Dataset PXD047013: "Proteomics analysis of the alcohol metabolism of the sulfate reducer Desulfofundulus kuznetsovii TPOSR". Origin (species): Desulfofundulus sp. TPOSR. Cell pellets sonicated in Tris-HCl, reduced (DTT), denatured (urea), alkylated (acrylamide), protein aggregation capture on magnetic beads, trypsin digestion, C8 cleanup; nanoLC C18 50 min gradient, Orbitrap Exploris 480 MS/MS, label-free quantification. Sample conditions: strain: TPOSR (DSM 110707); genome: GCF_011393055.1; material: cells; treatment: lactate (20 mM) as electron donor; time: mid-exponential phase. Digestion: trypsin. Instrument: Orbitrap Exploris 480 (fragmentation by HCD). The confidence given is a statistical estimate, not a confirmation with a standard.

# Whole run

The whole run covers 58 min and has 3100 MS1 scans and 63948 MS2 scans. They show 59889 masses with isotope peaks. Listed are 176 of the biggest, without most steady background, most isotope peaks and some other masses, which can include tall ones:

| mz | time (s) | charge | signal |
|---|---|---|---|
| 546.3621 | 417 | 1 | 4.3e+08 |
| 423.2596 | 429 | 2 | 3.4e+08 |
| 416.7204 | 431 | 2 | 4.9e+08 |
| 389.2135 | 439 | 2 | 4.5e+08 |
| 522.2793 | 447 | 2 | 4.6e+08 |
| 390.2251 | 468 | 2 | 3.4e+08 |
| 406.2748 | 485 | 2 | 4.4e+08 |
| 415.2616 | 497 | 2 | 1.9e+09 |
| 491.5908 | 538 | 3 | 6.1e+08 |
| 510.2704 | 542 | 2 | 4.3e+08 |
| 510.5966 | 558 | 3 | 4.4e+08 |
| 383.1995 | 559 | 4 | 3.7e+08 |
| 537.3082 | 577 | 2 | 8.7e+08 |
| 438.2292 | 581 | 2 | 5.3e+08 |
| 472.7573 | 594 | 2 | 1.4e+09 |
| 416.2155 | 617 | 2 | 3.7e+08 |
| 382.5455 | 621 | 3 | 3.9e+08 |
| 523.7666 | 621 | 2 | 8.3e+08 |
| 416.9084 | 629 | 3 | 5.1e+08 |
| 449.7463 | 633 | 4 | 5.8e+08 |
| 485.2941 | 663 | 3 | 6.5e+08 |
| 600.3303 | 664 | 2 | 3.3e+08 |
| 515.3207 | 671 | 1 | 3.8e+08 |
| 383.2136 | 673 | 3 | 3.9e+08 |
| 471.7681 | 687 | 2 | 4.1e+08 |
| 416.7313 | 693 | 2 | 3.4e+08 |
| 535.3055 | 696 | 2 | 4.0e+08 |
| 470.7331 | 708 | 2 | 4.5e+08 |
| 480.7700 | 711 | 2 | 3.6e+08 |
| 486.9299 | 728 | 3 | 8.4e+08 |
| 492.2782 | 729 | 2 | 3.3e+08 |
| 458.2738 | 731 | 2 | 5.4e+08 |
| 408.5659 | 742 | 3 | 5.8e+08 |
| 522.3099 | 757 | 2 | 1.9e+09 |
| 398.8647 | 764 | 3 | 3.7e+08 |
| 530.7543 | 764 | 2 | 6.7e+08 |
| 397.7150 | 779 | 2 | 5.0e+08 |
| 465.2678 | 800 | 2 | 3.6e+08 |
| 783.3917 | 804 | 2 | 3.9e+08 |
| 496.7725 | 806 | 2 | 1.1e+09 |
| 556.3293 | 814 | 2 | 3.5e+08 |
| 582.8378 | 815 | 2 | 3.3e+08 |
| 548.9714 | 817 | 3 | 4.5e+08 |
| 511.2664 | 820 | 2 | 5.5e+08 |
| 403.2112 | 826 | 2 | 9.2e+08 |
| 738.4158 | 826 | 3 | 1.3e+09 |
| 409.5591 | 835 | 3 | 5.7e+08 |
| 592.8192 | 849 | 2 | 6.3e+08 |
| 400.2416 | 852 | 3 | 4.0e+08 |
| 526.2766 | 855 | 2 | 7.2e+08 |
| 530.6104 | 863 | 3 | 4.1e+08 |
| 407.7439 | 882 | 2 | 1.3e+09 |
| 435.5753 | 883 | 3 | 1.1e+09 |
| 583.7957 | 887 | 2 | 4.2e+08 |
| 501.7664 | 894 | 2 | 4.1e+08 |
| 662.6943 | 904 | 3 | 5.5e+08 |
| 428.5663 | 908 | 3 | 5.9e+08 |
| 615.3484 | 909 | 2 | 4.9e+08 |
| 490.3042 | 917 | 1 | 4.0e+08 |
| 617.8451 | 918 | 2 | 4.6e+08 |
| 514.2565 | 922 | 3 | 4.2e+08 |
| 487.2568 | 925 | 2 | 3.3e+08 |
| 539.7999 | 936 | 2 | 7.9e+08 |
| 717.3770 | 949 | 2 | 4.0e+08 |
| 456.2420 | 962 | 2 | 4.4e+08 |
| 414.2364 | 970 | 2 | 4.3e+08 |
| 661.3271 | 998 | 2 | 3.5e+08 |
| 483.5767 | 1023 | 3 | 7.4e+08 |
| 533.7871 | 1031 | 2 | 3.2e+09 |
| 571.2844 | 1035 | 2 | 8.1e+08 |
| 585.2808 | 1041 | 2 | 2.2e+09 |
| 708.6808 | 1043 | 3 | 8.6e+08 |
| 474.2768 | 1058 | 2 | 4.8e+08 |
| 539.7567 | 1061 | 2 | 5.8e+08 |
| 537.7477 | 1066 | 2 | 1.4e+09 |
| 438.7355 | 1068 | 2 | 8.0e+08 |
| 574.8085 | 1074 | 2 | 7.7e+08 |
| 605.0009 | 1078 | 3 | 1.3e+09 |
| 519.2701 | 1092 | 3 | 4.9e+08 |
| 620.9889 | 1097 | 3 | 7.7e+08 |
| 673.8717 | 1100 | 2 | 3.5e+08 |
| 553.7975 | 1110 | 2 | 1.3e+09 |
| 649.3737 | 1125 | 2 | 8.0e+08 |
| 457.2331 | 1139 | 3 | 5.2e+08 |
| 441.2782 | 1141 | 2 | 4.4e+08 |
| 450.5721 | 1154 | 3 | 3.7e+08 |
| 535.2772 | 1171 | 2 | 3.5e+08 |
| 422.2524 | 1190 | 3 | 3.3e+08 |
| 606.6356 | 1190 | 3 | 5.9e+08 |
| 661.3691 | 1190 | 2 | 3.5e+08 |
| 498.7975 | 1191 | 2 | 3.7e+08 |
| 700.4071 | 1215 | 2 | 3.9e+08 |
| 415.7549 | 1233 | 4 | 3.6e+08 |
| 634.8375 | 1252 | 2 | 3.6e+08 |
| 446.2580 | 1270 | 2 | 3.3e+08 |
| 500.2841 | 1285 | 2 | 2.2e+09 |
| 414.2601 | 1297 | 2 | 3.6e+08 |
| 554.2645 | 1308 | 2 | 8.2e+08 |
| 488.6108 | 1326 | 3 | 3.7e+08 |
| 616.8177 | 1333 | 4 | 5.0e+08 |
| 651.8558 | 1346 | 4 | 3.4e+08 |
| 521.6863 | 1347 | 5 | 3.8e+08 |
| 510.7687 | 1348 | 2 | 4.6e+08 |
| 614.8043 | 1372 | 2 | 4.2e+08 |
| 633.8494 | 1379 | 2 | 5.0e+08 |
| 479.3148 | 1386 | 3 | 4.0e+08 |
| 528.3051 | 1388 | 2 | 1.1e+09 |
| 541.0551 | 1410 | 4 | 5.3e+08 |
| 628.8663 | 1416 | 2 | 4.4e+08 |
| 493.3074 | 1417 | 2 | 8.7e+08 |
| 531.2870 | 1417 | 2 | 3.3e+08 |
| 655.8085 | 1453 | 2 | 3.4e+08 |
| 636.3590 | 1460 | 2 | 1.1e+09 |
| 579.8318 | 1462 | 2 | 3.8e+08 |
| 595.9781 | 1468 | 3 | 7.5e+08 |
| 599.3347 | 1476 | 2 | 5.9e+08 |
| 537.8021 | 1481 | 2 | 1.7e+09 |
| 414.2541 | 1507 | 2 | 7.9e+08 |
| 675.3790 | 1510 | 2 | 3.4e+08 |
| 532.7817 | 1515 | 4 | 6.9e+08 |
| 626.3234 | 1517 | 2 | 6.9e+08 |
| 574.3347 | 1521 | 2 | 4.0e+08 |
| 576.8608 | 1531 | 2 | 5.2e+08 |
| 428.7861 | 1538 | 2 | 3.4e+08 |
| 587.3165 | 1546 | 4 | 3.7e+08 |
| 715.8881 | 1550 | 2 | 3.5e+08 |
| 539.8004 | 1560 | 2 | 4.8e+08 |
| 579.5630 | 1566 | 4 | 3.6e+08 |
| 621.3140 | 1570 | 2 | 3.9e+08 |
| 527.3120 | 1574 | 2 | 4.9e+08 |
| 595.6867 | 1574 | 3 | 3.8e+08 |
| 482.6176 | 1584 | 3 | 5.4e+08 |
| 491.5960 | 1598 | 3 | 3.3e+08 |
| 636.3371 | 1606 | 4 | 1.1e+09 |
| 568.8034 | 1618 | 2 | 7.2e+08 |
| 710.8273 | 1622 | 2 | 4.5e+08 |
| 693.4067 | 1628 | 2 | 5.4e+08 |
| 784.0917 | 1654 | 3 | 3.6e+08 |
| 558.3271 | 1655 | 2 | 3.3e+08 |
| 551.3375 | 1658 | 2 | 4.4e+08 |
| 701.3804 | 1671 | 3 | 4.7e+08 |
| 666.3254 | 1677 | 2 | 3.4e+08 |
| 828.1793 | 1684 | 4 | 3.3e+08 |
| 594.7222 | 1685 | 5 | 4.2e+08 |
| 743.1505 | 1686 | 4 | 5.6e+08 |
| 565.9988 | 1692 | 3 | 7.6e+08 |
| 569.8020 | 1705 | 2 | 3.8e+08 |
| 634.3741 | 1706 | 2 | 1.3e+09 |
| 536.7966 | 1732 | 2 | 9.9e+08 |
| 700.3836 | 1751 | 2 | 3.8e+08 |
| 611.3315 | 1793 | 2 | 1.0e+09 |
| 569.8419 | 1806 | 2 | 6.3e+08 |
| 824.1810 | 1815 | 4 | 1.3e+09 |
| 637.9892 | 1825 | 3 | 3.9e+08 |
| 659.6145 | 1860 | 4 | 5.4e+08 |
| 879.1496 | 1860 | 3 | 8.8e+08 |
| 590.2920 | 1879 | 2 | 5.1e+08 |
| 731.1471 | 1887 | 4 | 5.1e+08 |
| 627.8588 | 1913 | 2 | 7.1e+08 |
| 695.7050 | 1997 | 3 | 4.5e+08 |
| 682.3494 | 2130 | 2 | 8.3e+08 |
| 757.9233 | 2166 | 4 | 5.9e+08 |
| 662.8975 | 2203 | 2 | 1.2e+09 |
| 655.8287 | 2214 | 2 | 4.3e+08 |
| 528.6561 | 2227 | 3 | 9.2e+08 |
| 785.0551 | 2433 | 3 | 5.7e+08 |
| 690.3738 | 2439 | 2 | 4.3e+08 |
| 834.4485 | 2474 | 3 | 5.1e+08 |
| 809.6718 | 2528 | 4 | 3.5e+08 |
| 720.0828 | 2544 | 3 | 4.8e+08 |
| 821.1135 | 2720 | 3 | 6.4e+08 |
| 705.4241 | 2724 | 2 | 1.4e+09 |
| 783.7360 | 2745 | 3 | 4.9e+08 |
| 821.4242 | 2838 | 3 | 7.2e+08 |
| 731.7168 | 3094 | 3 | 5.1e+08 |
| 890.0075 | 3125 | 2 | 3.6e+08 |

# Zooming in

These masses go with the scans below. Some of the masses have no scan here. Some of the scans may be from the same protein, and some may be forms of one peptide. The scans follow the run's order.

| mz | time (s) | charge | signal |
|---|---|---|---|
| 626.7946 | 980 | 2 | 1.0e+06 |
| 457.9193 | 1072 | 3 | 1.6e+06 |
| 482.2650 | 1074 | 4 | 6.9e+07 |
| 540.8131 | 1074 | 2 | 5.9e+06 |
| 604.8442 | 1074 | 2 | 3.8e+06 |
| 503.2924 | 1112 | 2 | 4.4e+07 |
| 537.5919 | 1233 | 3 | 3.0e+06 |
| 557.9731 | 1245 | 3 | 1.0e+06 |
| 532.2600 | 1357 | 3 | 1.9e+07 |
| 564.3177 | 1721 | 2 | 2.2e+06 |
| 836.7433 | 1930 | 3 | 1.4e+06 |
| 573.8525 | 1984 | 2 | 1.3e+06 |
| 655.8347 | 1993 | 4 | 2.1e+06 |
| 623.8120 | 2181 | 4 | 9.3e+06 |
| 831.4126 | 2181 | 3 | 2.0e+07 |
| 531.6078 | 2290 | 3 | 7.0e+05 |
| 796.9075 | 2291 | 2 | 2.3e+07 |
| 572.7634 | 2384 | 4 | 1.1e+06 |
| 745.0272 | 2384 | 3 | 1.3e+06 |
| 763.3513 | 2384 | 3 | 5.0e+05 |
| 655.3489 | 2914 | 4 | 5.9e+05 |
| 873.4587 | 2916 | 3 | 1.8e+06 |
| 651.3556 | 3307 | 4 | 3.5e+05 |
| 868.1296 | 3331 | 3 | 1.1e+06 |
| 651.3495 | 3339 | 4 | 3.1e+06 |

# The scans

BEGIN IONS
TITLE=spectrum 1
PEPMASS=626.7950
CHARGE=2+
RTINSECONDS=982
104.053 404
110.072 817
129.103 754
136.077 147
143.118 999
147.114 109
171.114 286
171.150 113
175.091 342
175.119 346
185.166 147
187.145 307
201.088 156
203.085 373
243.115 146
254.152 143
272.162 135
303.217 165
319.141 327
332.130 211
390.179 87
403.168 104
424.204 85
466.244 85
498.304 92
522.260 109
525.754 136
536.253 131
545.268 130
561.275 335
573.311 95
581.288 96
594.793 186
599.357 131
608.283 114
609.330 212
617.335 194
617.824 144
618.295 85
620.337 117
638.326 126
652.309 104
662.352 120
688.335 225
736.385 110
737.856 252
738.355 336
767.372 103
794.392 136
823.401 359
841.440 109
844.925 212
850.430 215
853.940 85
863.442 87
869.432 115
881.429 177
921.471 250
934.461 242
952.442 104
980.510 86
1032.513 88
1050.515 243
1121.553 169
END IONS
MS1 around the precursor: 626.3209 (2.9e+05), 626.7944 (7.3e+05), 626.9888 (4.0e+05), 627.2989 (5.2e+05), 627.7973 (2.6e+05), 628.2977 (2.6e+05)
Putative peptide: MAEANKAFAHY [firm]
Source protein: Small ribosomal subunit protein uS7 (rpsG, A0A1M6LYQ8, Desulfofundulus thermosubterraneus)
Peaks accounted for: immonium H at 110.072 | immonium M at 104.053 | b2 at 203.085 | a2 at 175.091 | y10 2+ at 561.275 | y2 at 319.141 | y8 at 921.471 | y9 at 1050.515 | b9 at 934.461 | y7 at 850.430 | b3 at 332.130 | y10 at 1121.553 | immonium Y at 136.077 | y9 2+ at 525.754 | b10 2+ at 536.253 | y5 at 608.283 | y6 at 736.385 | b4 at 403.168 | y9-H2O at 1032.513 | y3 at 390.179 | precursor-NH3 2+ at 618.295

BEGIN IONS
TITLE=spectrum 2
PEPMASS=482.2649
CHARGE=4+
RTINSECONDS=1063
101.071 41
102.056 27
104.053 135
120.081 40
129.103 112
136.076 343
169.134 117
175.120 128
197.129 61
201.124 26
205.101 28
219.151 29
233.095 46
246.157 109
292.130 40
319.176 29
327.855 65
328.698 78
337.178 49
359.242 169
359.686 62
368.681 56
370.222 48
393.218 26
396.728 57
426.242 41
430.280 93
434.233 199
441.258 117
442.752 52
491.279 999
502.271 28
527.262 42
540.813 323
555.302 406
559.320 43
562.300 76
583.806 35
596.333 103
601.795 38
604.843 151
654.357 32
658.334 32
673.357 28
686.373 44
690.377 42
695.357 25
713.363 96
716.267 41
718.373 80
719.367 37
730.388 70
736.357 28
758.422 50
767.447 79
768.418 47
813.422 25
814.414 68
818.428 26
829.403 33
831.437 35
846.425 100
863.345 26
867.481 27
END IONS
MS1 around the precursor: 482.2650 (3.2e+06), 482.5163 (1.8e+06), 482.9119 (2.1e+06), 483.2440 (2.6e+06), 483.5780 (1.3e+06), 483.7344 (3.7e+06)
Putative peptide: RVGGANYQVPVEVRPER [firm]
Source protein: Small ribosomal subunit protein uS7 (rpsG, A0A1M6LYQ8, Desulfofundulus thermosubterraneus)
Peaks accounted for: y8 2+ at 491.279 | b6 at 555.302 | immonium Y at 136.076 | y9 2+ at 540.813 | y10 2+ at 604.843 | y1 at 175.120 | internal-VP-CO at 169.134 | b5 at 441.258 | y10-NH3 2+ at 596.333 | b8 at 846.425 | y5 2+ at 328.698 | b11-H2O 2+ at 562.300 | y8 3+ at 327.855 | b7 2+ at 359.686 | internal-VP at 197.129 | y7 2+ at 442.752 | b4 at 370.222 | y11 2+ at 686.373 | immonium Q at 101.071 | internal-YQ at 292.130 | b8-NH3 at 829.403 | immonium E at 102.056 | y6 2+ at 393.218 | a8 at 818.428

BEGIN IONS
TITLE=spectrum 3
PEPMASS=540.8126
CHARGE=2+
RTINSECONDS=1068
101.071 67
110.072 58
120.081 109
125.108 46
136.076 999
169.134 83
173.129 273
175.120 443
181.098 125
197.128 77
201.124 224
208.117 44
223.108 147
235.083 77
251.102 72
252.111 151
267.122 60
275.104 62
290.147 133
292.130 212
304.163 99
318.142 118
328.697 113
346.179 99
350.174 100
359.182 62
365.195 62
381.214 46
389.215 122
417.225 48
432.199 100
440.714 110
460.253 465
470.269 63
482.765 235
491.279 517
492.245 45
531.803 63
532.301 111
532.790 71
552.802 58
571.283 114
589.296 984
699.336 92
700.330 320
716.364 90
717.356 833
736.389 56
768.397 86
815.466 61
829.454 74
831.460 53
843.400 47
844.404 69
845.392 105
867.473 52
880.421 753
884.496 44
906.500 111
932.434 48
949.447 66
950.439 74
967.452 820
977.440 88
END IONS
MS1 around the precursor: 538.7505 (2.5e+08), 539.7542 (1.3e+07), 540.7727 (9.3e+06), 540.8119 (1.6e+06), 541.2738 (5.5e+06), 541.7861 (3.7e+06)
Compared with scan 2, this peptide measures about 845.42 Da lighter. The two peak together, so the shorter may have broken off the longer in the ion source. Shared peaks include scan 2's y1, y5 2+ and y8 2+.
Putative peptide: VPVEVRPER [firm]
Source protein: Small ribosomal subunit protein uS7 (rpsG, A0A1M6LYQ8, Desulfofundulus thermosubterraneus)
Peaks accounted for: y8 2+ at 491.279 | y1 at 175.120 | y8-NH3 2+ at 482.765 | y5 2+ at 328.697 | precursor-NH3 2+ at 532.301 | b8 at 906.500 | y2 at 304.163 | y6-NH3 at 768.397 | a2 at 169.134 | b2 at 197.128 | precursor-H2O 2+ at 531.803 | y7-NH3 at 867.473 | y7 at 884.496

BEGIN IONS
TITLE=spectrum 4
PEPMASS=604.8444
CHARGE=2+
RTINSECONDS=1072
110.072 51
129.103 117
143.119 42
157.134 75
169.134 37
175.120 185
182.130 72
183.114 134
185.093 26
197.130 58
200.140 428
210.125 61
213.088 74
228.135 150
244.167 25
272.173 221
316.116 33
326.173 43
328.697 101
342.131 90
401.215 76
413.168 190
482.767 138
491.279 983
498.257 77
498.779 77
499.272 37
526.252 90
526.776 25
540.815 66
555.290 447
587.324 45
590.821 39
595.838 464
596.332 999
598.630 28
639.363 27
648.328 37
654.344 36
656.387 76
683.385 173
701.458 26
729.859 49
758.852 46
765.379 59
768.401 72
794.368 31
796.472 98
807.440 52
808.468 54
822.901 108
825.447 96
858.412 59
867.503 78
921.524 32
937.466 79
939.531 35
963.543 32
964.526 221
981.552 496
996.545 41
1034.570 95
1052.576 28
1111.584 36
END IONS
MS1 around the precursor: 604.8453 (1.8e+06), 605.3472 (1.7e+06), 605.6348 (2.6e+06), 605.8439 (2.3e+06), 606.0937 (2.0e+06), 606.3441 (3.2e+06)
Relative to scan 3, the neutral mass is about 128.06 Da heavier. The two peak together, so the shorter may have broken off the longer in the ion source. The peaks in common include that scan's y1, y5 2+ and y8 2+. Moved by the same mass: scan 3's b8 to 1034.570 (b9 here).
Putative peptide: QVPVEVRPER [firm]
Source protein: Small ribosomal subunit protein uS7 (rpsG, A0A1M6LYQ8, Desulfofundulus thermosubterraneus)
Peaks accounted for: precursor-NH3 2+ at 596.332 | y8 2+ at 491.279 | y8 at 981.552 | precursor-H2O 2+ at 595.838 | a2 at 200.140 | y8-NH3 at 964.526 | y1 at 175.120 | b2 at 228.135 | y8-NH3 2+ at 482.767 | y5 2+ at 328.697 | b9 at 1034.570 | y3 at 401.215 | y5 at 656.387 | y6-NH3 at 768.401 | y9 2+ at 540.815 | b2-H2O at 210.125 | internal-VP at 197.130 | b7 at 808.468 | internal-PVE at 326.173 | internal-VP-CO at 169.134 | y8-H2O at 963.543 | y5-NH3 at 639.363

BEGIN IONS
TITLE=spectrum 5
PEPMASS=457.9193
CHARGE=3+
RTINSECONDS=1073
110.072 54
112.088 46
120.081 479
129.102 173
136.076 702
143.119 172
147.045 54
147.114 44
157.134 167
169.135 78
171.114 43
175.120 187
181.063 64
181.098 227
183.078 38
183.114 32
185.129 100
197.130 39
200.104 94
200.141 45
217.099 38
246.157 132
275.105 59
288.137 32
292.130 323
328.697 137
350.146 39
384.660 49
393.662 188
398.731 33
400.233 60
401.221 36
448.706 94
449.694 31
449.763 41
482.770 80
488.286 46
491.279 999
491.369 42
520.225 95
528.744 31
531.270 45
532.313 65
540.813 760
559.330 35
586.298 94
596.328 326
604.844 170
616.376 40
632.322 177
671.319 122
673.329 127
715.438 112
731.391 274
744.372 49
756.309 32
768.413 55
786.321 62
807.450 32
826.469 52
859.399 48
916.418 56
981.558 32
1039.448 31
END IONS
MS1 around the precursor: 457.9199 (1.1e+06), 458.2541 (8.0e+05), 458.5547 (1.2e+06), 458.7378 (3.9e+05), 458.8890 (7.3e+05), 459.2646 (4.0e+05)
Against scan 4, this peptide measures about 163.06 Da heavier. The two peak together, so the shorter may have broken off the longer in the ion source. The peaks in common include scan 4's y1, y3, y5 2+, y8, y8 2+ and y9 2+.
Putative peptide: YQVPVEVRPER [firm]
Source protein: Small ribosomal subunit protein uS7 (rpsG, A0A1M6LYQ8, Desulfofundulus thermosubterraneus)
Peaks accounted for: y8 2+ at 491.279 | y9 2+ at 540.813 | immonium Y at 136.076 | y10-NH3 2+ at 596.328 | b2 at 292.130 | y1 at 175.120 | y10 2+ at 604.844 | y5 2+ at 328.697 | y8-NH3 2+ at 482.770 | internal-VP-CO at 169.135 | b2-NH3 at 275.105 | immonium R-NH3 at 112.088 | internal-VP at 197.130 | y3 at 401.221 | y8 at 981.558

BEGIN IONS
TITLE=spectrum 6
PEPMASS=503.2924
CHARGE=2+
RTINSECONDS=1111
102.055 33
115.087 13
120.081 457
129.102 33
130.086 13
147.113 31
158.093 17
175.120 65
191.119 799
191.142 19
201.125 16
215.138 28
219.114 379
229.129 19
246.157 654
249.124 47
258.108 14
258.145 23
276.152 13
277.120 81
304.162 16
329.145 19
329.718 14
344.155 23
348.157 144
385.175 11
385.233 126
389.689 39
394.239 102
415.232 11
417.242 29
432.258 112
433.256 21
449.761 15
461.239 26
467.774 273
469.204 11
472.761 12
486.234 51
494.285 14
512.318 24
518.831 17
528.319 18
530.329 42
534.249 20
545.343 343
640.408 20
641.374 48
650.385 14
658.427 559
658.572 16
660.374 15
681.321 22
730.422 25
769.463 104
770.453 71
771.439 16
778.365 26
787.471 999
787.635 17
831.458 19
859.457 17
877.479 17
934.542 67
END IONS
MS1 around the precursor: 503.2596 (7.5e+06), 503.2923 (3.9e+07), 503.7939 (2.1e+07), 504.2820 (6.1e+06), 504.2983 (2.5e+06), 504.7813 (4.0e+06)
Putative peptide: AFEIIREK [firm]
Source protein: Small ribosomal subunit protein uS7 (rpsG, A0A1M6LYQ8, Desulfofundulus thermosubterraneus)
Peaks accounted for: y6 at 787.471 | a2 at 191.119 | y5 at 658.427 | immonium F at 120.081 | b2 at 219.114 | y4 at 545.343 | y7 2+ at 467.774 | b3 at 348.157 | y6-H2O 2+ at 385.233 | y3 at 432.258 | y6-H2O at 769.463 | y6 2+ at 394.239 | internal-FE at 277.120 | y7 at 934.542 | internal-FE-CO at 249.124 | y1-H2O at 129.102 | immonium E at 102.055 | y1 at 147.113 | b4 at 461.239 | b6 at 730.422 | internal-EIIR at 512.318 | y2-H2O at 258.145 | y4-NH3 at 528.319 | y5 2+ at 329.718 | precursor-H2O 2+ at 494.285 | y1-NH3 at 130.086 | y3-NH3 at 415.232

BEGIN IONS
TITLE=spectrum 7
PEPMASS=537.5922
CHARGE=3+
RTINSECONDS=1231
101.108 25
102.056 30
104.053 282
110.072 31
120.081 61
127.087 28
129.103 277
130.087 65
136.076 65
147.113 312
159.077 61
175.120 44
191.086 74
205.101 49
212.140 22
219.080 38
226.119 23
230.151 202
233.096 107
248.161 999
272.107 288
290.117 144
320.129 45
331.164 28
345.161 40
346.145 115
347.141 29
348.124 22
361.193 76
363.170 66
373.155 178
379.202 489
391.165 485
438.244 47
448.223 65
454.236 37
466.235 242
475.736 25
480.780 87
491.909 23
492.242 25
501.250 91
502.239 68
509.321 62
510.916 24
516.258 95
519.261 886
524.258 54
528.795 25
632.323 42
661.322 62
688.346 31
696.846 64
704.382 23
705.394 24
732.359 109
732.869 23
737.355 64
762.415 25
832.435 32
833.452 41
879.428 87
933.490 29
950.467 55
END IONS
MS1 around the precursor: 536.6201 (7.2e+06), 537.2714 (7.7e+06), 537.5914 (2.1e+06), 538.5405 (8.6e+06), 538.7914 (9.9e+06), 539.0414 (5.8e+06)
Putative peptide: M[Oxidation]AEANKAFAHYRW [firm]
Source protein: Small ribosomal subunit protein uS7 (rpsG, A0A1M6LYQ8, Desulfofundulus thermosubterraneus)
Peaks accounted for: immonium M at 104.053 | y5 at 732.359 | precursor-CH4SO 3+ at 516.258 | y6 at 879.428 | a2 at 191.086 | immonium Y at 136.076 | y11 2+ at 696.846 | y4 at 661.322 | immonium F at 120.081 | y7 at 950.467 | y3 at 524.258 | y1 at 205.101 | a3 at 320.129 | y10 2+ at 632.323 | b2 at 219.080 | immonium H at 110.072 | immonium E at 102.056 | y4 2+ at 331.164 | y7 2+ at 475.736 | immonium K at 101.108 | b3 at 348.124

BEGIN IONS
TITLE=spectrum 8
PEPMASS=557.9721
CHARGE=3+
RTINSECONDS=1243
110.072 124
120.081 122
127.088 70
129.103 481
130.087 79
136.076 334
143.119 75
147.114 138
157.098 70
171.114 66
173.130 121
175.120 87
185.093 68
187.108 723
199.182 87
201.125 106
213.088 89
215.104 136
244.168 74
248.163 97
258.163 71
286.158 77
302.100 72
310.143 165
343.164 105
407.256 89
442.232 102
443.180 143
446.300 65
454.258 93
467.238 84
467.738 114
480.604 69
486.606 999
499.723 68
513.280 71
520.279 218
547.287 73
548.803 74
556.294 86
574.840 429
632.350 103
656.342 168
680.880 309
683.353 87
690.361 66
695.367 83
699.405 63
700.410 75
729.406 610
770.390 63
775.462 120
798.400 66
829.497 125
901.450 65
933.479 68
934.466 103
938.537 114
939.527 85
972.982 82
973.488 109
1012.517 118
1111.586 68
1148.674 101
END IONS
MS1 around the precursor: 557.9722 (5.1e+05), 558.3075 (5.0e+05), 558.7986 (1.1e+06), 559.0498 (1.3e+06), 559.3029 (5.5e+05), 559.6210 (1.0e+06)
Putative peptide: DVPPDPIYNSKVVTK [firm]
Source protein: Small ribosomal subunit protein uS7 (rpsG, A0A1M6LYQ8, Desulfofundulus thermosubterraneus)
Peaks accounted for: y13 3+ at 486.606 | a2 at 187.108 | y13 2+ at 729.406 | y1-H2O at 129.103 | y10 2+ at 574.840 | immonium Y at 136.076 | y12 2+ at 680.880 | internal-PPDPI at 520.279 | internal-PPD at 310.143 | y1 at 147.114 | b2 at 215.104 | y8 at 938.537 | y11 2+ at 632.350 | y10 at 1148.674 | y2 at 248.163 | y12 3+ at 454.258 | y1-NH3 at 130.087 | y4 at 446.300

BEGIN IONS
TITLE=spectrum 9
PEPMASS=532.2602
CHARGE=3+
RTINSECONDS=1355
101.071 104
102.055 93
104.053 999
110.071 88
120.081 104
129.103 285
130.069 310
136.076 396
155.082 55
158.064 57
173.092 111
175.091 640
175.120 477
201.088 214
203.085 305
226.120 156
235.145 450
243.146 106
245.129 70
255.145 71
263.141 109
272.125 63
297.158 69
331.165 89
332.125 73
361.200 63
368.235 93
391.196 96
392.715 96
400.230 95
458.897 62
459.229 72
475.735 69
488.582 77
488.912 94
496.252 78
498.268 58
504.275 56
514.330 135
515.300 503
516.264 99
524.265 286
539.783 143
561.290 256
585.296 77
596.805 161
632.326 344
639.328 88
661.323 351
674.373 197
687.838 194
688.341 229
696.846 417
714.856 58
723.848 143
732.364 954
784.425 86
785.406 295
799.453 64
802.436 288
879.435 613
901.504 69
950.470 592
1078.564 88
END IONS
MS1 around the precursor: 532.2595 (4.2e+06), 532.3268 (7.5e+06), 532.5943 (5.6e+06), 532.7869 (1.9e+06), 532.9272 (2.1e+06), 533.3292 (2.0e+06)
Against scan 7, the neutral mass is about 16.00 Da lighter. Shared peaks include scan 7's y4, y4 2+, y5, y6, y7, y7 2+, y10 2+ and y11 2+. Shifted by that mass: that scan's b2 to 203.085, b3 to 332.125.
Putative peptide: MAEANKAFAHYRW [firm]
Source protein: Small ribosomal subunit protein uS7 (rpsG, A0A1M6LYQ8, Desulfofundulus thermosubterraneus)
Peaks accounted for: immonium M at 104.053 | y5 at 732.364 | a2 at 175.091 | y6 at 879.435 | y7 at 950.470 | y11 2+ at 696.846 | immonium Y at 136.076 | y4 at 661.323 | y10 2+ at 632.326 | b2 at 203.085 | y3 at 524.265 | y11-NH3 2+ at 688.341 | internal-AE at 201.088 | y11-H2O 2+ at 687.838 | y9 2+ at 596.805 | y8 2+ at 539.783 | y12-NH3 2+ at 723.848 | internal-AE-CO at 173.092 | internal-NK at 243.146 | immonium F at 120.081 | y12 3+ isotope at 488.912 | immonium E at 102.055 | y4 2+ at 331.165 | y8 at 1078.564 | immonium H at 110.071 | y12 3+ at 488.582 | b3 at 332.125 | y7 2+ at 475.735 | y2 at 361.200 | internal-AEA at 272.125
Likely also present: YVQLGLEDK, charge 2, m/z 532.79; its peaks: b2 at 263.141 | y5 at 561.290 | y6 at 674.373 | y7 at 802.436 | y8 at 901.504

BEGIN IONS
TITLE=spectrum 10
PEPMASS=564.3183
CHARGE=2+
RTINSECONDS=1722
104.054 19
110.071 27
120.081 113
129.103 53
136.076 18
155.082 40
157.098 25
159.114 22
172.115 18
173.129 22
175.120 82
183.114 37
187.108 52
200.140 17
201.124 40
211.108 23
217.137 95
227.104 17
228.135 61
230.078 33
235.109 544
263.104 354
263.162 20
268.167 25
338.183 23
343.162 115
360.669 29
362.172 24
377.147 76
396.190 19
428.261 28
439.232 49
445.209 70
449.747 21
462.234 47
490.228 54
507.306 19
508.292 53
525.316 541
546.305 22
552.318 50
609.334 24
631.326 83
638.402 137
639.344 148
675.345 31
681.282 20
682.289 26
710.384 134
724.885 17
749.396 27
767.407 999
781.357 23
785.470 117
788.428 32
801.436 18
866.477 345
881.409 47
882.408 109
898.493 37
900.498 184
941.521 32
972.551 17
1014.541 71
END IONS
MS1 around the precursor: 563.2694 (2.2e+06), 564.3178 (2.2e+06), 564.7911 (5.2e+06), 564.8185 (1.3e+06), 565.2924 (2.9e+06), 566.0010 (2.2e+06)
Putative peptide: INDFLPPGVR [firm]
Source protein: ATP-dependent DNA helicase RecG (SAMN02745219_02875, A0A1M6KG89, Desulfofundulus thermosubterraneus)
Peaks accounted for: y5 at 525.316 | y8 at 900.498 | y6 at 638.402 | y7 at 785.470 | b3 at 343.162 | immonium F at 120.081 | y1 at 175.120 | internal-NDF at 377.147 | y9 at 1014.541 | b2 at 228.135 | b4 at 490.228 | y5-NH3 at 508.292 | a4 at 462.234 | y4 at 428.261 | b2-NH3 at 211.108 | y5 2+ at 263.162 | a2 at 200.140

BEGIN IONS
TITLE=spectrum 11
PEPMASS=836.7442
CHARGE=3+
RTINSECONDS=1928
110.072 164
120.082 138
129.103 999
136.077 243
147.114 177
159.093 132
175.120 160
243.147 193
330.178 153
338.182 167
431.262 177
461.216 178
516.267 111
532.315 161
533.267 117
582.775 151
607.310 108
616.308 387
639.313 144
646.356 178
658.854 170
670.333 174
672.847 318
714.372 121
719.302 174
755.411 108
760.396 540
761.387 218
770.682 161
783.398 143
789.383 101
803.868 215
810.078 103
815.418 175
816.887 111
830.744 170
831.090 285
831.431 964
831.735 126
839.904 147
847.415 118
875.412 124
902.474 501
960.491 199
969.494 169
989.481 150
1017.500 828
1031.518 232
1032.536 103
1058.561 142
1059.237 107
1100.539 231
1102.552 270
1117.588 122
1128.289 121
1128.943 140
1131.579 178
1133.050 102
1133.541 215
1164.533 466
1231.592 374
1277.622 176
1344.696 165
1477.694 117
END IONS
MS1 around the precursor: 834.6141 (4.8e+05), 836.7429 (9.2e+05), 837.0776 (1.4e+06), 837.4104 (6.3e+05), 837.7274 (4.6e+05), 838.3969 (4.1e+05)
Putative peptide: GGKSMEEKLAAEIM[Oxidation]DAANNTGGAVK [firm]
Source protein: Small ribosomal subunit protein uS7 (rpsG, A0A1M6LYQ8, Desulfofundulus thermosubterraneus)
Peaks accounted for: y1-H2O at 129.103 | y9 at 831.431 | y11 at 1017.500 | y8 at 760.396 | y10 at 902.474 | y12 at 1164.533 | b12 2+ at 616.308 | b12 at 1231.592 | b13 2+ at 672.847 | b11 at 1102.552 | b10 at 1031.518 | y12-CH4SO at 1100.539 | y22 2+ at 1133.541 | b15 2+ at 803.868 | b9 at 960.491 | b3 at 243.147 | b5 at 461.216 | y7 at 646.356 | y1 at 147.114 | y5 at 431.262 | y13 at 1277.622 | b7 at 719.302 | precursor-H2O 3+ at 830.744 | b13 at 1344.696 | y6 at 532.315 | b4 at 330.178 | y12 2+ at 582.775 | y13 2+ at 639.313 | y15 at 1477.694 | b10 2+ at 516.267 | y13-CH4SO 2+ at 607.310
Likely also present: ISHMLYDEGQGYFWIHTAGER, charge 3, m/z 837.39; its peaks: y1 at 175.120 | b3 at 338.182 | y5 at 533.267 | y6 at 670.333 | y8 at 969.494

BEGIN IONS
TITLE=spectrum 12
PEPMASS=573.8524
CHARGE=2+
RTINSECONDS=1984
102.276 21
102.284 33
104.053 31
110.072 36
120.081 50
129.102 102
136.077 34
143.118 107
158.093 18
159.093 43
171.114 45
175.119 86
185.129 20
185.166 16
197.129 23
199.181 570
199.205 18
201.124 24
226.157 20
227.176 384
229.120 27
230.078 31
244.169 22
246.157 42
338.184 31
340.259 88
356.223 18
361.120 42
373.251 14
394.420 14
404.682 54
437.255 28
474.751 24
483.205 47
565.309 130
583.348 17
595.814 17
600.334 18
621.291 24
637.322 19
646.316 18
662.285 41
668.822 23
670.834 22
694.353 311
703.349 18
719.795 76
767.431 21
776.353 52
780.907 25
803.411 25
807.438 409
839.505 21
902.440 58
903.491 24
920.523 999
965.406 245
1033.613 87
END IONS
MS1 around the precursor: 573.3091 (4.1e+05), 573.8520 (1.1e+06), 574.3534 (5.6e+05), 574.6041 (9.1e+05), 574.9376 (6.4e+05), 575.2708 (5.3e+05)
Putative peptide: IILLEQVYR [firm]
Source protein: Ribosomal RNA large subunit methyltransferase H (rlmH, A0A1M6D9F6, Desulfofundulus thermosubterraneus)
Peaks accounted for: y7 at 920.523 | a2 at 199.181 | y6 at 807.438 | b2 at 227.176 | y5 at 694.353 | y4 at 565.309 | b3 at 340.259 | y8 at 1033.613 | y1 at 175.119 | immonium Y at 136.077 | y2 at 338.184 | y3 at 437.255 | y7-NH3 at 903.491 | y1-NH3 at 158.093

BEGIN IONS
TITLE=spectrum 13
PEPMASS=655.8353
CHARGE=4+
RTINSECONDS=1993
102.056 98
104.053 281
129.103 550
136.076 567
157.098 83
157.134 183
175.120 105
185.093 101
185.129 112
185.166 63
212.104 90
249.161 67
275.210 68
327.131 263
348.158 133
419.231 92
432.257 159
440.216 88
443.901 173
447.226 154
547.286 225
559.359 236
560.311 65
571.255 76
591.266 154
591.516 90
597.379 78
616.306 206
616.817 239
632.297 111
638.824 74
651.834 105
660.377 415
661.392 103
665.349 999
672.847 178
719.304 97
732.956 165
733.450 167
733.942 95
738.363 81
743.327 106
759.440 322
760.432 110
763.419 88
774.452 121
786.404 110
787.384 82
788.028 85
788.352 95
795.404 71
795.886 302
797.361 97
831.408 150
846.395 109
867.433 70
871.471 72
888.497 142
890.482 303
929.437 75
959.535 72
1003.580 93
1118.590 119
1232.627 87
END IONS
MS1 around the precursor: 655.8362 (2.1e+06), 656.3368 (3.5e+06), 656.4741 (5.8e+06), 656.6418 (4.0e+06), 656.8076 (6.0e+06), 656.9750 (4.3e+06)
Compared with scan 11, the neutral mass is about 112.10 Da heavier. Shared peaks include scan 11's b7, b12 2+ and b13 2+. Shifted by that mass, divided by the ion's charge: scan 11's y12 2+ to 638.824 (y13 2+ here).
Putative peptide: GGKSMEEKLAAEIMDAANNTGGAVKK [good]
Source protein: Small ribosomal subunit protein uS7 (rpsG, A0A1M6LYQ8, Desulfofundulus thermosubterraneus)
Peaks accounted for: y1-H2O at 129.103 | b15 2+ at 795.886 | immonium M at 104.053 | y6 at 559.359 | b12 2+ at 616.306 | b13 2+ at 672.847 | b16 2+ at 831.408 | y9 at 888.497 | y8 at 774.452 | y16-H2O 2+ at 786.404 | immonium E at 102.056 | b7 at 719.304 | b14 2+ at 738.363 | y13 2+ at 638.824 | y9-NH3 at 871.471 | y10 at 959.535 | y16 2+ at 795.404 | y2 at 275.210

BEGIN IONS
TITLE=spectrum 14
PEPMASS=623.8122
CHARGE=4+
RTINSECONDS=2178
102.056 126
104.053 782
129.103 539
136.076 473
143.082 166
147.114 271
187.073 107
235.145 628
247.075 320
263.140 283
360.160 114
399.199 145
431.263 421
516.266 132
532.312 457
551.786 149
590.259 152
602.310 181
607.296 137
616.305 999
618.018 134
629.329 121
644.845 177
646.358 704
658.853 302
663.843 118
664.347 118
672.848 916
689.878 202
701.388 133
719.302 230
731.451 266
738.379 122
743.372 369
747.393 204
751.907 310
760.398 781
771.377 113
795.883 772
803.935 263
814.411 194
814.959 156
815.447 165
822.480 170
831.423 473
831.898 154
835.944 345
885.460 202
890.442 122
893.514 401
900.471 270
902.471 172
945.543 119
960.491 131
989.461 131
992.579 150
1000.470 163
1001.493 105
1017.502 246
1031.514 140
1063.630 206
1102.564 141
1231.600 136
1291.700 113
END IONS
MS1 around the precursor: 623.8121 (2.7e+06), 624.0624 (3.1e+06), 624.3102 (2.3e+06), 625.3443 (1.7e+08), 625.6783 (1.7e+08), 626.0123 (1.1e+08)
Against scan 11, the neutral mass is about 15.99 Da lighter. Shared peaks include that scan's y1, y5, y6, y7, y8, y9, y10 and y11. Moved by the same mass, divided by the ion's charge: that scan's b15 2+ to 795.883.
Putative peptide: GGKSMEEKLAAEIMDAANNTGGAVK [firm]
Source protein: Small ribosomal subunit protein uS7 (rpsG, A0A1M6LYQ8, Desulfofundulus thermosubterraneus)
Peaks accounted for: b12 2+ at 616.305 | b13 2+ at 672.848 | immonium M at 104.053 | y8 at 760.398 | b15 2+ at 795.883 | y7 at 646.358 | y1-H2O at 129.103 | y9 at 831.423 | y6 at 532.312 | y5 at 431.263 | y8-NH3 at 743.372 | internal-MD at 247.075 | y1 at 147.114 | y11 at 1017.502 | b7 at 719.302 | y10-NH3 at 885.460 | y9-NH3 at 814.411 | y10 at 902.471 | internal-AA at 143.082 | y11-NH3 at 1000.470 | b6 at 590.259 | b11 2+ at 551.786 | b11 at 1102.564 | b10 at 1031.514 | b12-H2O 2+ at 607.296 | b12 at 1231.600 | b10 2+ at 516.266 | b9 at 960.491 | immonium E at 102.056 | b14 2+ at 738.379 | y7-NH3 at 629.329 | b13-H2O 2+ isotope at 664.347 | b13-H2O 2+ at 663.843 | b7 2+ at 360.160 | internal-DA at 187.073

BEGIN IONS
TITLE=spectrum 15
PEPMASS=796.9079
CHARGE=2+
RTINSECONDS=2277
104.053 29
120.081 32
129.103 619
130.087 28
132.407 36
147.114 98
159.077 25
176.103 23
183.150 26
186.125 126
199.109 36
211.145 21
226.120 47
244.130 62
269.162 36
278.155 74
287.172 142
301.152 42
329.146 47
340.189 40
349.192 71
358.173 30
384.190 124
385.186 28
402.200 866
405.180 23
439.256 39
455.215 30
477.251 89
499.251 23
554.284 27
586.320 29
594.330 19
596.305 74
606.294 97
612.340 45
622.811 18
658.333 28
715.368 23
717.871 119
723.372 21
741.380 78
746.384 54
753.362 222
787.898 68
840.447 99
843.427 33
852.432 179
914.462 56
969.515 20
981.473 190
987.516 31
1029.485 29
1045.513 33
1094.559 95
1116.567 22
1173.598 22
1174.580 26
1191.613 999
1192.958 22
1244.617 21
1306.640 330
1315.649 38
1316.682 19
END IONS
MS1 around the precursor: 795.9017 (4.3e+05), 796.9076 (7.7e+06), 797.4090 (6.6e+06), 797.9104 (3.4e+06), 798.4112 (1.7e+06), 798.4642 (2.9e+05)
Putative peptide: TGKDPLEVFEQAMK [firm]
Source protein: Small ribosomal subunit protein uS7 (rpsG, A0A1M6LYQ8, Desulfofundulus thermosubterraneus)
Peaks accounted for: y10 at 1191.613 | b4 at 402.200 | y1-H2O at 129.103 | y11 at 1306.640 | y6 at 753.362 | y8 at 981.473 | y7 at 852.432 | b3 at 287.172 | internal-GK at 186.125 | b4-H2O at 384.190 | y12 2+ at 717.871 | b8 at 840.447 | y1 at 147.114 | y5 at 606.294 | y9 at 1094.559 | y4 at 477.251 | b7 at 741.380 | y10 2+ at 596.305 | y2 at 278.155 | y3 at 349.192 | precursor-H2O 2+ at 787.898 | internal-KD at 244.130 | y13 2+ at 746.384 | internal-EQA at 329.146 | b6 at 612.340 | internal-GKD at 301.152 | internal-PLE at 340.189 | internal-PLEV at 439.256 | b12 at 1315.649 | b3-H2O at 269.162 | immonium F at 120.081 | b9 at 987.516 | internal-DPLE at 455.215 | immonium M at 104.053 | y1-NH3 at 130.087 | b12 2+ at 658.333 | internal-PL-CO at 183.150 | y10-NH3 at 1174.580 | b2 at 159.077 | internal-FEQ at 405.180 | internal-PLEVFE at 715.368 | b5 at 499.251 | b10 at 1116.567 | y10-H2O at 1173.598 | b11 at 1244.617 | b7-H2O at 723.372 | internal-PL at 211.145 | b9-H2O at 969.515 | b6-H2O at 594.330 | b11 2+ at 622.811

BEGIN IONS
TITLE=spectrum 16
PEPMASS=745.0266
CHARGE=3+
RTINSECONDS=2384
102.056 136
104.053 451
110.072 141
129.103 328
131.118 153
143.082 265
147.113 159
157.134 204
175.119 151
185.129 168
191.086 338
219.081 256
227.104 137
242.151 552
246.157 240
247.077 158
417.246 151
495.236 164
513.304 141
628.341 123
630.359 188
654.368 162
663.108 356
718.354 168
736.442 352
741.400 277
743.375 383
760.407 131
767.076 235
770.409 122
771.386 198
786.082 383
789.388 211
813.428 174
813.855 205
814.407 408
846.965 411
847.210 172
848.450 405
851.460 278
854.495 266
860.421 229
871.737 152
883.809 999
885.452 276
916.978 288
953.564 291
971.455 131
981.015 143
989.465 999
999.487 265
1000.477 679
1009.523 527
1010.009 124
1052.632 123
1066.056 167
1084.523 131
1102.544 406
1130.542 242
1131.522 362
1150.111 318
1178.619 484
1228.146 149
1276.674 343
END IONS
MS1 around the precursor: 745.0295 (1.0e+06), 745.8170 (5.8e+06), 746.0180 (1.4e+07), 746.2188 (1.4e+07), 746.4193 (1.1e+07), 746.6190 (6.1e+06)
Putative peptide: SMEEKLAAEIMDAAN[Ammonia-loss]NTGGAVK [tentative] or SMEEKLAAEIMDAANN[Ammonia-loss]TGGAVK [speculative]
Localization is not certain.
Source protein: Small ribosomal subunit protein uS7 (rpsG, A0A1M6LYQ8, Desulfofundulus thermosubterraneus), if the peptide is right
Fragments explained for the first candidate: b9 at 989.465 | y11 at 1000.477 | immonium M at 104.053 | y9 at 814.407 | b10 at 1102.544 | y8 at 743.375 | y12 at 1131.522 | a2 at 191.086 | y1-H2O at 129.103 | y10 at 885.452 | y20-NH3 2+ at 999.487 | b2 at 219.081 | b8 at 860.421 | b7 at 789.388 | b7-H2O at 771.386 | b6 at 718.354 | b9 2+ at 495.236 | y1 at 147.113 | immonium E at 102.056 | b10-H2O at 1084.523 | b9-H2O at 971.455 | y7-H2O at 628.341

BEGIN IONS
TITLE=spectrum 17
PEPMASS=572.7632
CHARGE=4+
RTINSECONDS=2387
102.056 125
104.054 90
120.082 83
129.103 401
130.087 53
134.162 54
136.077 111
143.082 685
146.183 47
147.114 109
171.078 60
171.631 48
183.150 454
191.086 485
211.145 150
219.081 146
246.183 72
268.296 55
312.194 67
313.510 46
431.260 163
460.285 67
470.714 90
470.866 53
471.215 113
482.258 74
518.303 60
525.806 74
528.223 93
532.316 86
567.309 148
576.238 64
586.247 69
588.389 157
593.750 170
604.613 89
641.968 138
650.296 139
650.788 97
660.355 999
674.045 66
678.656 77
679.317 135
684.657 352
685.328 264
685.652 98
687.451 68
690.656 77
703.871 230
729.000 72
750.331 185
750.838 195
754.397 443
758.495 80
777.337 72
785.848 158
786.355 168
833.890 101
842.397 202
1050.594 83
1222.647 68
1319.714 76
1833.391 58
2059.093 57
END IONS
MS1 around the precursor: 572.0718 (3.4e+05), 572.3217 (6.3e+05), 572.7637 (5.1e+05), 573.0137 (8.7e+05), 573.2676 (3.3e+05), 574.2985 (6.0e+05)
Relative to scan 14, the neutral mass is about 204.20 Da lighter. The peaks in common include scan 14's y1, y5 and y6.
Putative peptide: SMEEKLAAEIMDAANNTGGAVK, carrying a calcium ion in place of two protons (+37.947 Da) at an undetermined site [good]
Source protein: Small ribosomal subunit protein uS7 (rpsG, A0A1M6LYQ8, Desulfofundulus thermosubterraneus)
Peaks accounted for: a2 at 191.086 | y1-H2O at 129.103 | y17 2+ at 842.397 | y15 2+ isotope at 750.838 | y15 2+ at 750.331 | y12 2+ at 593.750 | y16 2+ isotope at 786.355 | y5 at 431.260 | y16 2+ at 785.848 | b2 at 219.081 | y13 2+ at 650.296 | immonium E at 102.056 | y1 at 147.114 | y17-NH3 2+ at 833.890 | y11 2+ at 528.223 | immonium M at 104.054 | y6 at 532.316 | y20 3+ at 690.656 | y16-NH3 2+ at 777.337 | y2 at 246.183 | y1-NH3 at 130.087

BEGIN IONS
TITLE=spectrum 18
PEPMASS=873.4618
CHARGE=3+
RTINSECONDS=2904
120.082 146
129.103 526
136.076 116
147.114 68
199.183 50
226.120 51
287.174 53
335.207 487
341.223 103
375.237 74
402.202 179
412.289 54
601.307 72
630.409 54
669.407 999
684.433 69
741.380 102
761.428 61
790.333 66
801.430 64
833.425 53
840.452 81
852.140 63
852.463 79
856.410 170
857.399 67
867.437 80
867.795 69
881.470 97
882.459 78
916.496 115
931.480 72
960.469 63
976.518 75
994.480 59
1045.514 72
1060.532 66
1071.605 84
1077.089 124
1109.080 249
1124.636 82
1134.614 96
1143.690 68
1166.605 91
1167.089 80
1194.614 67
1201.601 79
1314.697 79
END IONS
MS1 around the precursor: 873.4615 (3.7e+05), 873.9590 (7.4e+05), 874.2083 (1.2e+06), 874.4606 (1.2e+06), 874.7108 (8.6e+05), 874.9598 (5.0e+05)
Putative peptide: TGKDPLEVFEQAMKNVM[Oxidation]PVLEVK [tentative] or TGKDPLEVFEQAM[Oxidation]KNVMPVLEVK [tentative]
Localization is not certain.
Source protein: Small ribosomal subunit protein uS7 (rpsG, A0A1M6LYQ8, Desulfofundulus thermosubterraneus)
Fragments explained for the first candidate: y1-H2O at 129.103 | y19 2+ at 1109.080 | b4 at 402.202 | immonium F at 120.082 | y19-CH4SO 2+ at 1077.089 | b7 at 741.380 | y20-CH4SO 2+ at 1134.614 | y20 2+ at 1166.605 | b8 at 840.452 | y6 at 684.433 | precursor-NH3 3+ at 867.795 | y1 at 147.114 | b3 at 287.174

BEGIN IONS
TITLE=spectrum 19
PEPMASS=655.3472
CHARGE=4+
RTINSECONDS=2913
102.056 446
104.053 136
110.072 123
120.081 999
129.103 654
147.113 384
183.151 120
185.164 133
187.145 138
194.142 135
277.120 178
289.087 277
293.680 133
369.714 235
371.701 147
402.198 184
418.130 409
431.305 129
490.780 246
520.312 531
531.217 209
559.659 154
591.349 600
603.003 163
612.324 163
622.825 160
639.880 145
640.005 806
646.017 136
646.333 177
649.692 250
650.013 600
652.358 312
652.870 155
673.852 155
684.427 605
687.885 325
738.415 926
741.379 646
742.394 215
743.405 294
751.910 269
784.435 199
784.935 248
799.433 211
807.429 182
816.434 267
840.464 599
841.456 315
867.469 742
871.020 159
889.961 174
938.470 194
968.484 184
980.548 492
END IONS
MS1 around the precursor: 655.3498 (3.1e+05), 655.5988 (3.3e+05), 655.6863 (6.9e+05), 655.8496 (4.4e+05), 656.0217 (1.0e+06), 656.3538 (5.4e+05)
Relative to scan 15, the neutral mass is about 1025.56 Da heavier. Recurring here: scan 15's b4, b7 and y1.
Putative peptide: TGKDPLEVFEQAMKNVM[Oxidation]PVLEVK [tentative] or TGKDPLEVFEQAM[Oxidation]KNVMPVLEVK [speculative]
Localization is not certain.
Source protein: Small ribosomal subunit protein uS7 (rpsG, A0A1M6LYQ8, Desulfofundulus thermosubterraneus)
Fragments explained for the first candidate: immonium F at 120.081 | y1-H2O at 129.103 | b7 at 741.379 | y6 at 684.427 | immonium E at 102.056 | y1 at 147.113 | y12 2+ at 687.885 | y11 2+ at 652.358 | y13-NH3 2+ at 743.405 | y13 2+ at 751.910 | y14 2+ at 816.434 | y14-CH4SO 2+ isotope at 784.935 | y14-CH4SO 2+ at 784.435 | b4 at 402.198 | y14-H2O 2+ at 807.429 | y15 2+ at 889.961 | b6 at 612.324 | immonium M at 104.053

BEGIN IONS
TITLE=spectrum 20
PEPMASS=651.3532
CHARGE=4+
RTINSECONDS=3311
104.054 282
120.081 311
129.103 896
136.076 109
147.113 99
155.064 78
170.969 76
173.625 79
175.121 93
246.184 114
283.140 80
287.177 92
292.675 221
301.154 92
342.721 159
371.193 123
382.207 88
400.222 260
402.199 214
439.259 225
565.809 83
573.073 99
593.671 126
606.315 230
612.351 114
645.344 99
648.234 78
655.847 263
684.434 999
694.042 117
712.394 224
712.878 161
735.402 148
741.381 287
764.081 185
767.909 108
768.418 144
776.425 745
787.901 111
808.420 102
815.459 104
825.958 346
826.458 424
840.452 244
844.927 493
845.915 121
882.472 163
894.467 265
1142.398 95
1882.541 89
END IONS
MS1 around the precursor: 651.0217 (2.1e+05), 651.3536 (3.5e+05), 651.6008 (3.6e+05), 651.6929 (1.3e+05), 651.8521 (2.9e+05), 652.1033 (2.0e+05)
Compared with scan 15, this peptide measures about 1009.58 Da heavier. The peaks in common include that scan's b3, b4, b7, b8 and y1.
Putative peptide: TGKDPLEVFEQAMKNVMPVLEVK [good]
Source protein: Small ribosomal subunit protein uS7 (rpsG, A0A1M6LYQ8, Desulfofundulus thermosubterraneus)
Peaks accounted for: y6 at 684.434 | y1-H2O at 129.103 | b15 2+ at 844.927 | immonium F at 120.081 | b7 at 741.381 | immonium M at 104.054 | b16 2+ at 894.467 | b8 at 840.452 | internal-PLEV at 439.259 | b4 at 402.199 | y6 2+ at 342.721 | y13-NH3 2+ at 735.402 | b7 2+ at 371.193 | y2 at 246.184 | b14 2+ at 787.901 | y7 at 815.459 | y14 2+ at 808.420 | y1 at 147.113 | b3 at 287.177 | internal-GKD at 301.154

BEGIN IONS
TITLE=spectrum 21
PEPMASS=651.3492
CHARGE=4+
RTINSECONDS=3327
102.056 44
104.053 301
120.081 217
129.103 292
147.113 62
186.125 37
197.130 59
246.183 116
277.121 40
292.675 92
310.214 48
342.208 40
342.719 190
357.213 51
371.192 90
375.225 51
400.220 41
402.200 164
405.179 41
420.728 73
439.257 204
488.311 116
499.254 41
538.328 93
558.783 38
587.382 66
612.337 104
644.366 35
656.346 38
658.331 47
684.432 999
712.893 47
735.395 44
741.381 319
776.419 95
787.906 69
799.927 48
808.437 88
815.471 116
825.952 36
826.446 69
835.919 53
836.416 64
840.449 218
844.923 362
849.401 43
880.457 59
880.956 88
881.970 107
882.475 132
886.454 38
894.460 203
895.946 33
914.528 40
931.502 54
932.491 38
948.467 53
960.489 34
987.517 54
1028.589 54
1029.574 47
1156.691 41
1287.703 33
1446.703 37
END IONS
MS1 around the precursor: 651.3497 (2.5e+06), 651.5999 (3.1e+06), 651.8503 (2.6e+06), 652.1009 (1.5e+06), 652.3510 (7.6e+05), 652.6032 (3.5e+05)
Same precursor as scan 20 and at about the same time. The peaks in common include that scan's b15 2+, b16 2+, y1, y2, y6, y6 2+, y7 and y14 2+.
Putative peptide: TGKDPLEVFEQAMKNVMPVLEVK [firm]
Source protein: Small ribosomal subunit protein uS7 (rpsG, A0A1M6LYQ8, Desulfofundulus thermosubterraneus)
Peaks accounted for: y6 at 684.432 | b15 2+ at 844.923 | b7 at 741.381 | immonium M at 104.053 | y1-H2O at 129.103 | b8 at 840.449 | immonium F at 120.081 | internal-PLEV at 439.257 | b16 2+ at 894.460 | y6 2+ at 342.719 | b4 at 402.200 | y15 2+ isotope at 882.475 | y2 at 246.183 | y7 at 815.471 | y4 at 488.311 | y15 2+ at 881.970 | b6 at 612.337 | internal-PVLEV at 538.328 | b7 2+ at 371.192 | y14 2+ at 808.437 | b8 2+ at 420.728 | b14 2+ at 787.906 | y5 at 587.382 | b15-NH3 2+ at 836.416 | y1 at 147.113 | internal-PV at 197.130 | b9 at 987.517 | y9 at 1028.589 | y16 2+ at 931.502 | b15-H2O 2+ at 835.919 | y3-H2O at 357.213 | y3 at 375.225 | y14-NH3 2+ at 799.927 | internal-PVL at 310.214 | b12 2+ at 658.331 | immonium E at 102.056 | y13-NH3 2+ at 735.395 | internal-FEQ at 405.179 | b5 at 499.254 | y10 at 1156.691 | internal-FE at 277.121 | b10 2+ at 558.783 | b13 at 1446.703 | internal-GK at 186.125 | y11 2+ at 644.366

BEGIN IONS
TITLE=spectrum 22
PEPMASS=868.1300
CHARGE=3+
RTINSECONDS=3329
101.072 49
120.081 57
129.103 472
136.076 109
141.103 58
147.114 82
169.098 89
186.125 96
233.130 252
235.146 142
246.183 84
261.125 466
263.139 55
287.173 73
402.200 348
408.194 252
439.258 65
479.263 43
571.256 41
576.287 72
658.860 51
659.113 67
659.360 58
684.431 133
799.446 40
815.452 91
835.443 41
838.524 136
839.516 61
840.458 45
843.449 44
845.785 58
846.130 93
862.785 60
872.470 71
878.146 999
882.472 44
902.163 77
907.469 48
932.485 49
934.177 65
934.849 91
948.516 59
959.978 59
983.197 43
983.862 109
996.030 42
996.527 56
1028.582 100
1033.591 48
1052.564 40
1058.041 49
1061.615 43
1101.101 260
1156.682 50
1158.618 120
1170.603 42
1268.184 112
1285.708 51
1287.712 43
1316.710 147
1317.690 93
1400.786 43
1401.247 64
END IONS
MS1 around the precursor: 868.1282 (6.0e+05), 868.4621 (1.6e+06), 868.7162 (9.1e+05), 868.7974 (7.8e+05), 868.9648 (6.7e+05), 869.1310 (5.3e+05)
The same neutral mass as scan 21, at another charge and at about the same time. Recurring here: scan 21's b4, b8, y1, y2, y6, y9 and y10.
Putative peptide: TGKDPLEVFEQAMKNVMPVLEVK [firm]
Source protein: Small ribosomal subunit protein uS7 (rpsG, A0A1M6LYQ8, Desulfofundulus thermosubterraneus)
Peaks accounted for: y1-H2O at 129.103 | b4 at 402.200 | y19 2+ at 1101.101 | y6 at 684.431 | y20 2+ at 1158.618 | y9 at 1028.582 | y2 at 246.183 | y1 at 147.114 | b3 at 287.173 | internal-PLEV at 439.258 | b17 2+ at 959.978 | immonium F at 120.081 | y17 2+ isotope at 996.527 | y10 at 1156.682 | immonium Q at 101.072 | b19 2+ at 1058.041 | b8 at 840.458 | y11 at 1287.712 | y17 2+ at 996.030 | b21-NH3 2+ at 1170.603 | y18 2+ at 1052.564

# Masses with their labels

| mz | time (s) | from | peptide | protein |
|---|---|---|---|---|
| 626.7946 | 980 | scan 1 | MAEANKAFAHY | rpsG |
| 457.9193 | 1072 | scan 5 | YQVPVEVRPER | rpsG |
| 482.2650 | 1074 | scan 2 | RVGGANYQVPVEVRPER | rpsG |
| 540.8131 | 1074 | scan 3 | VPVEVRPER | rpsG |
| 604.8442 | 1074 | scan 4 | QVPVEVRPER | rpsG |
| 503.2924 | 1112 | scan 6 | AFEIIREK | rpsG |
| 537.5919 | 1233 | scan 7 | M[Oxidation]AEANKAFAHYRW | rpsG |
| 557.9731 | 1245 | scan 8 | DVPPDPIYNSKVVTK | rpsG |
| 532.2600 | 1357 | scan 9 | MAEANKAFAHYRW | rpsG |
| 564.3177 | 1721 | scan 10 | INDFLPPGVR | ATP-dependent DNA helicase RecG (A0A1M6KG89) |
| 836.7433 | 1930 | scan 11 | GGKSMEEKLAAEIM[Oxidation]DAANNTGGAVK | rpsG |
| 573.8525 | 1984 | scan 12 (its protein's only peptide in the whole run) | IILLEQVYR | rlmH (rests on one peptide) |
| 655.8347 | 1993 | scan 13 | GGKSMEEKLAAEIMDAANNTGGAVKK | rpsG |
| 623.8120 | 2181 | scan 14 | GGKSMEEKLAAEIMDAANNTGGAVK | rpsG |
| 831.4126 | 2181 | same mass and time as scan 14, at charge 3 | GGKSMEEKLAAEIMDAANNTGGAVK | rpsG |
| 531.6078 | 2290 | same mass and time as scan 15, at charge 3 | TGKDPLEVFEQAMK | rpsG |
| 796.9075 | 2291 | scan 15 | TGKDPLEVFEQAMK | rpsG |
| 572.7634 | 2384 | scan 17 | SMEEKLAAEIMDAANNTGGAVK + a calcium ion in place of two protons (+37.947 Da) (site open) | rpsG |
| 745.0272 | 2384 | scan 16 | SMEEKLAAEIMDAAN[Ammonia-loss]NTGGAVK (only a guess) | rpsG, if the peptide is right |
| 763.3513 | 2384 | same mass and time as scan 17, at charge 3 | SMEEKLAAEIMDAANNTGGAVK with a calcium ion in place of two protons (+37.947 Da) (unlocalised) | rpsG |
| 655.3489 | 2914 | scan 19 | TGKDPLEVFEQAMKNVM[Oxidation]PVLEVK (site uncertain) | rpsG |
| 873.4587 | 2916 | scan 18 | TGKDPLEVFEQAMKNVM[Oxidation]PVLEVK (site uncertain) | rpsG |
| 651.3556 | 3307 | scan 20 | TGKDPLEVFEQAMKNVMPVLEVK | rpsG |
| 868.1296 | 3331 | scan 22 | TGKDPLEVFEQAMKNVMPVLEVK | rpsG |
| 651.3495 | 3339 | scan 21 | TGKDPLEVFEQAMKNVMPVLEVK | rpsG |

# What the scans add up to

- Scans 1, 2, 3, 4, 5, 6, 7, 8, 9, 11, 13, 14, 15, 17, 18, 19, 20, 21 and 22: 13 peptides of Small ribosomal subunit protein uS7 (rpsG, A0A1M6LYQ8, Desulfofundulus thermosubterraneus). These scans cover residues 11-25, 46-76, 79-95, 112-137 and 144-156 of its 156 residues. Scan 16 may belong here too.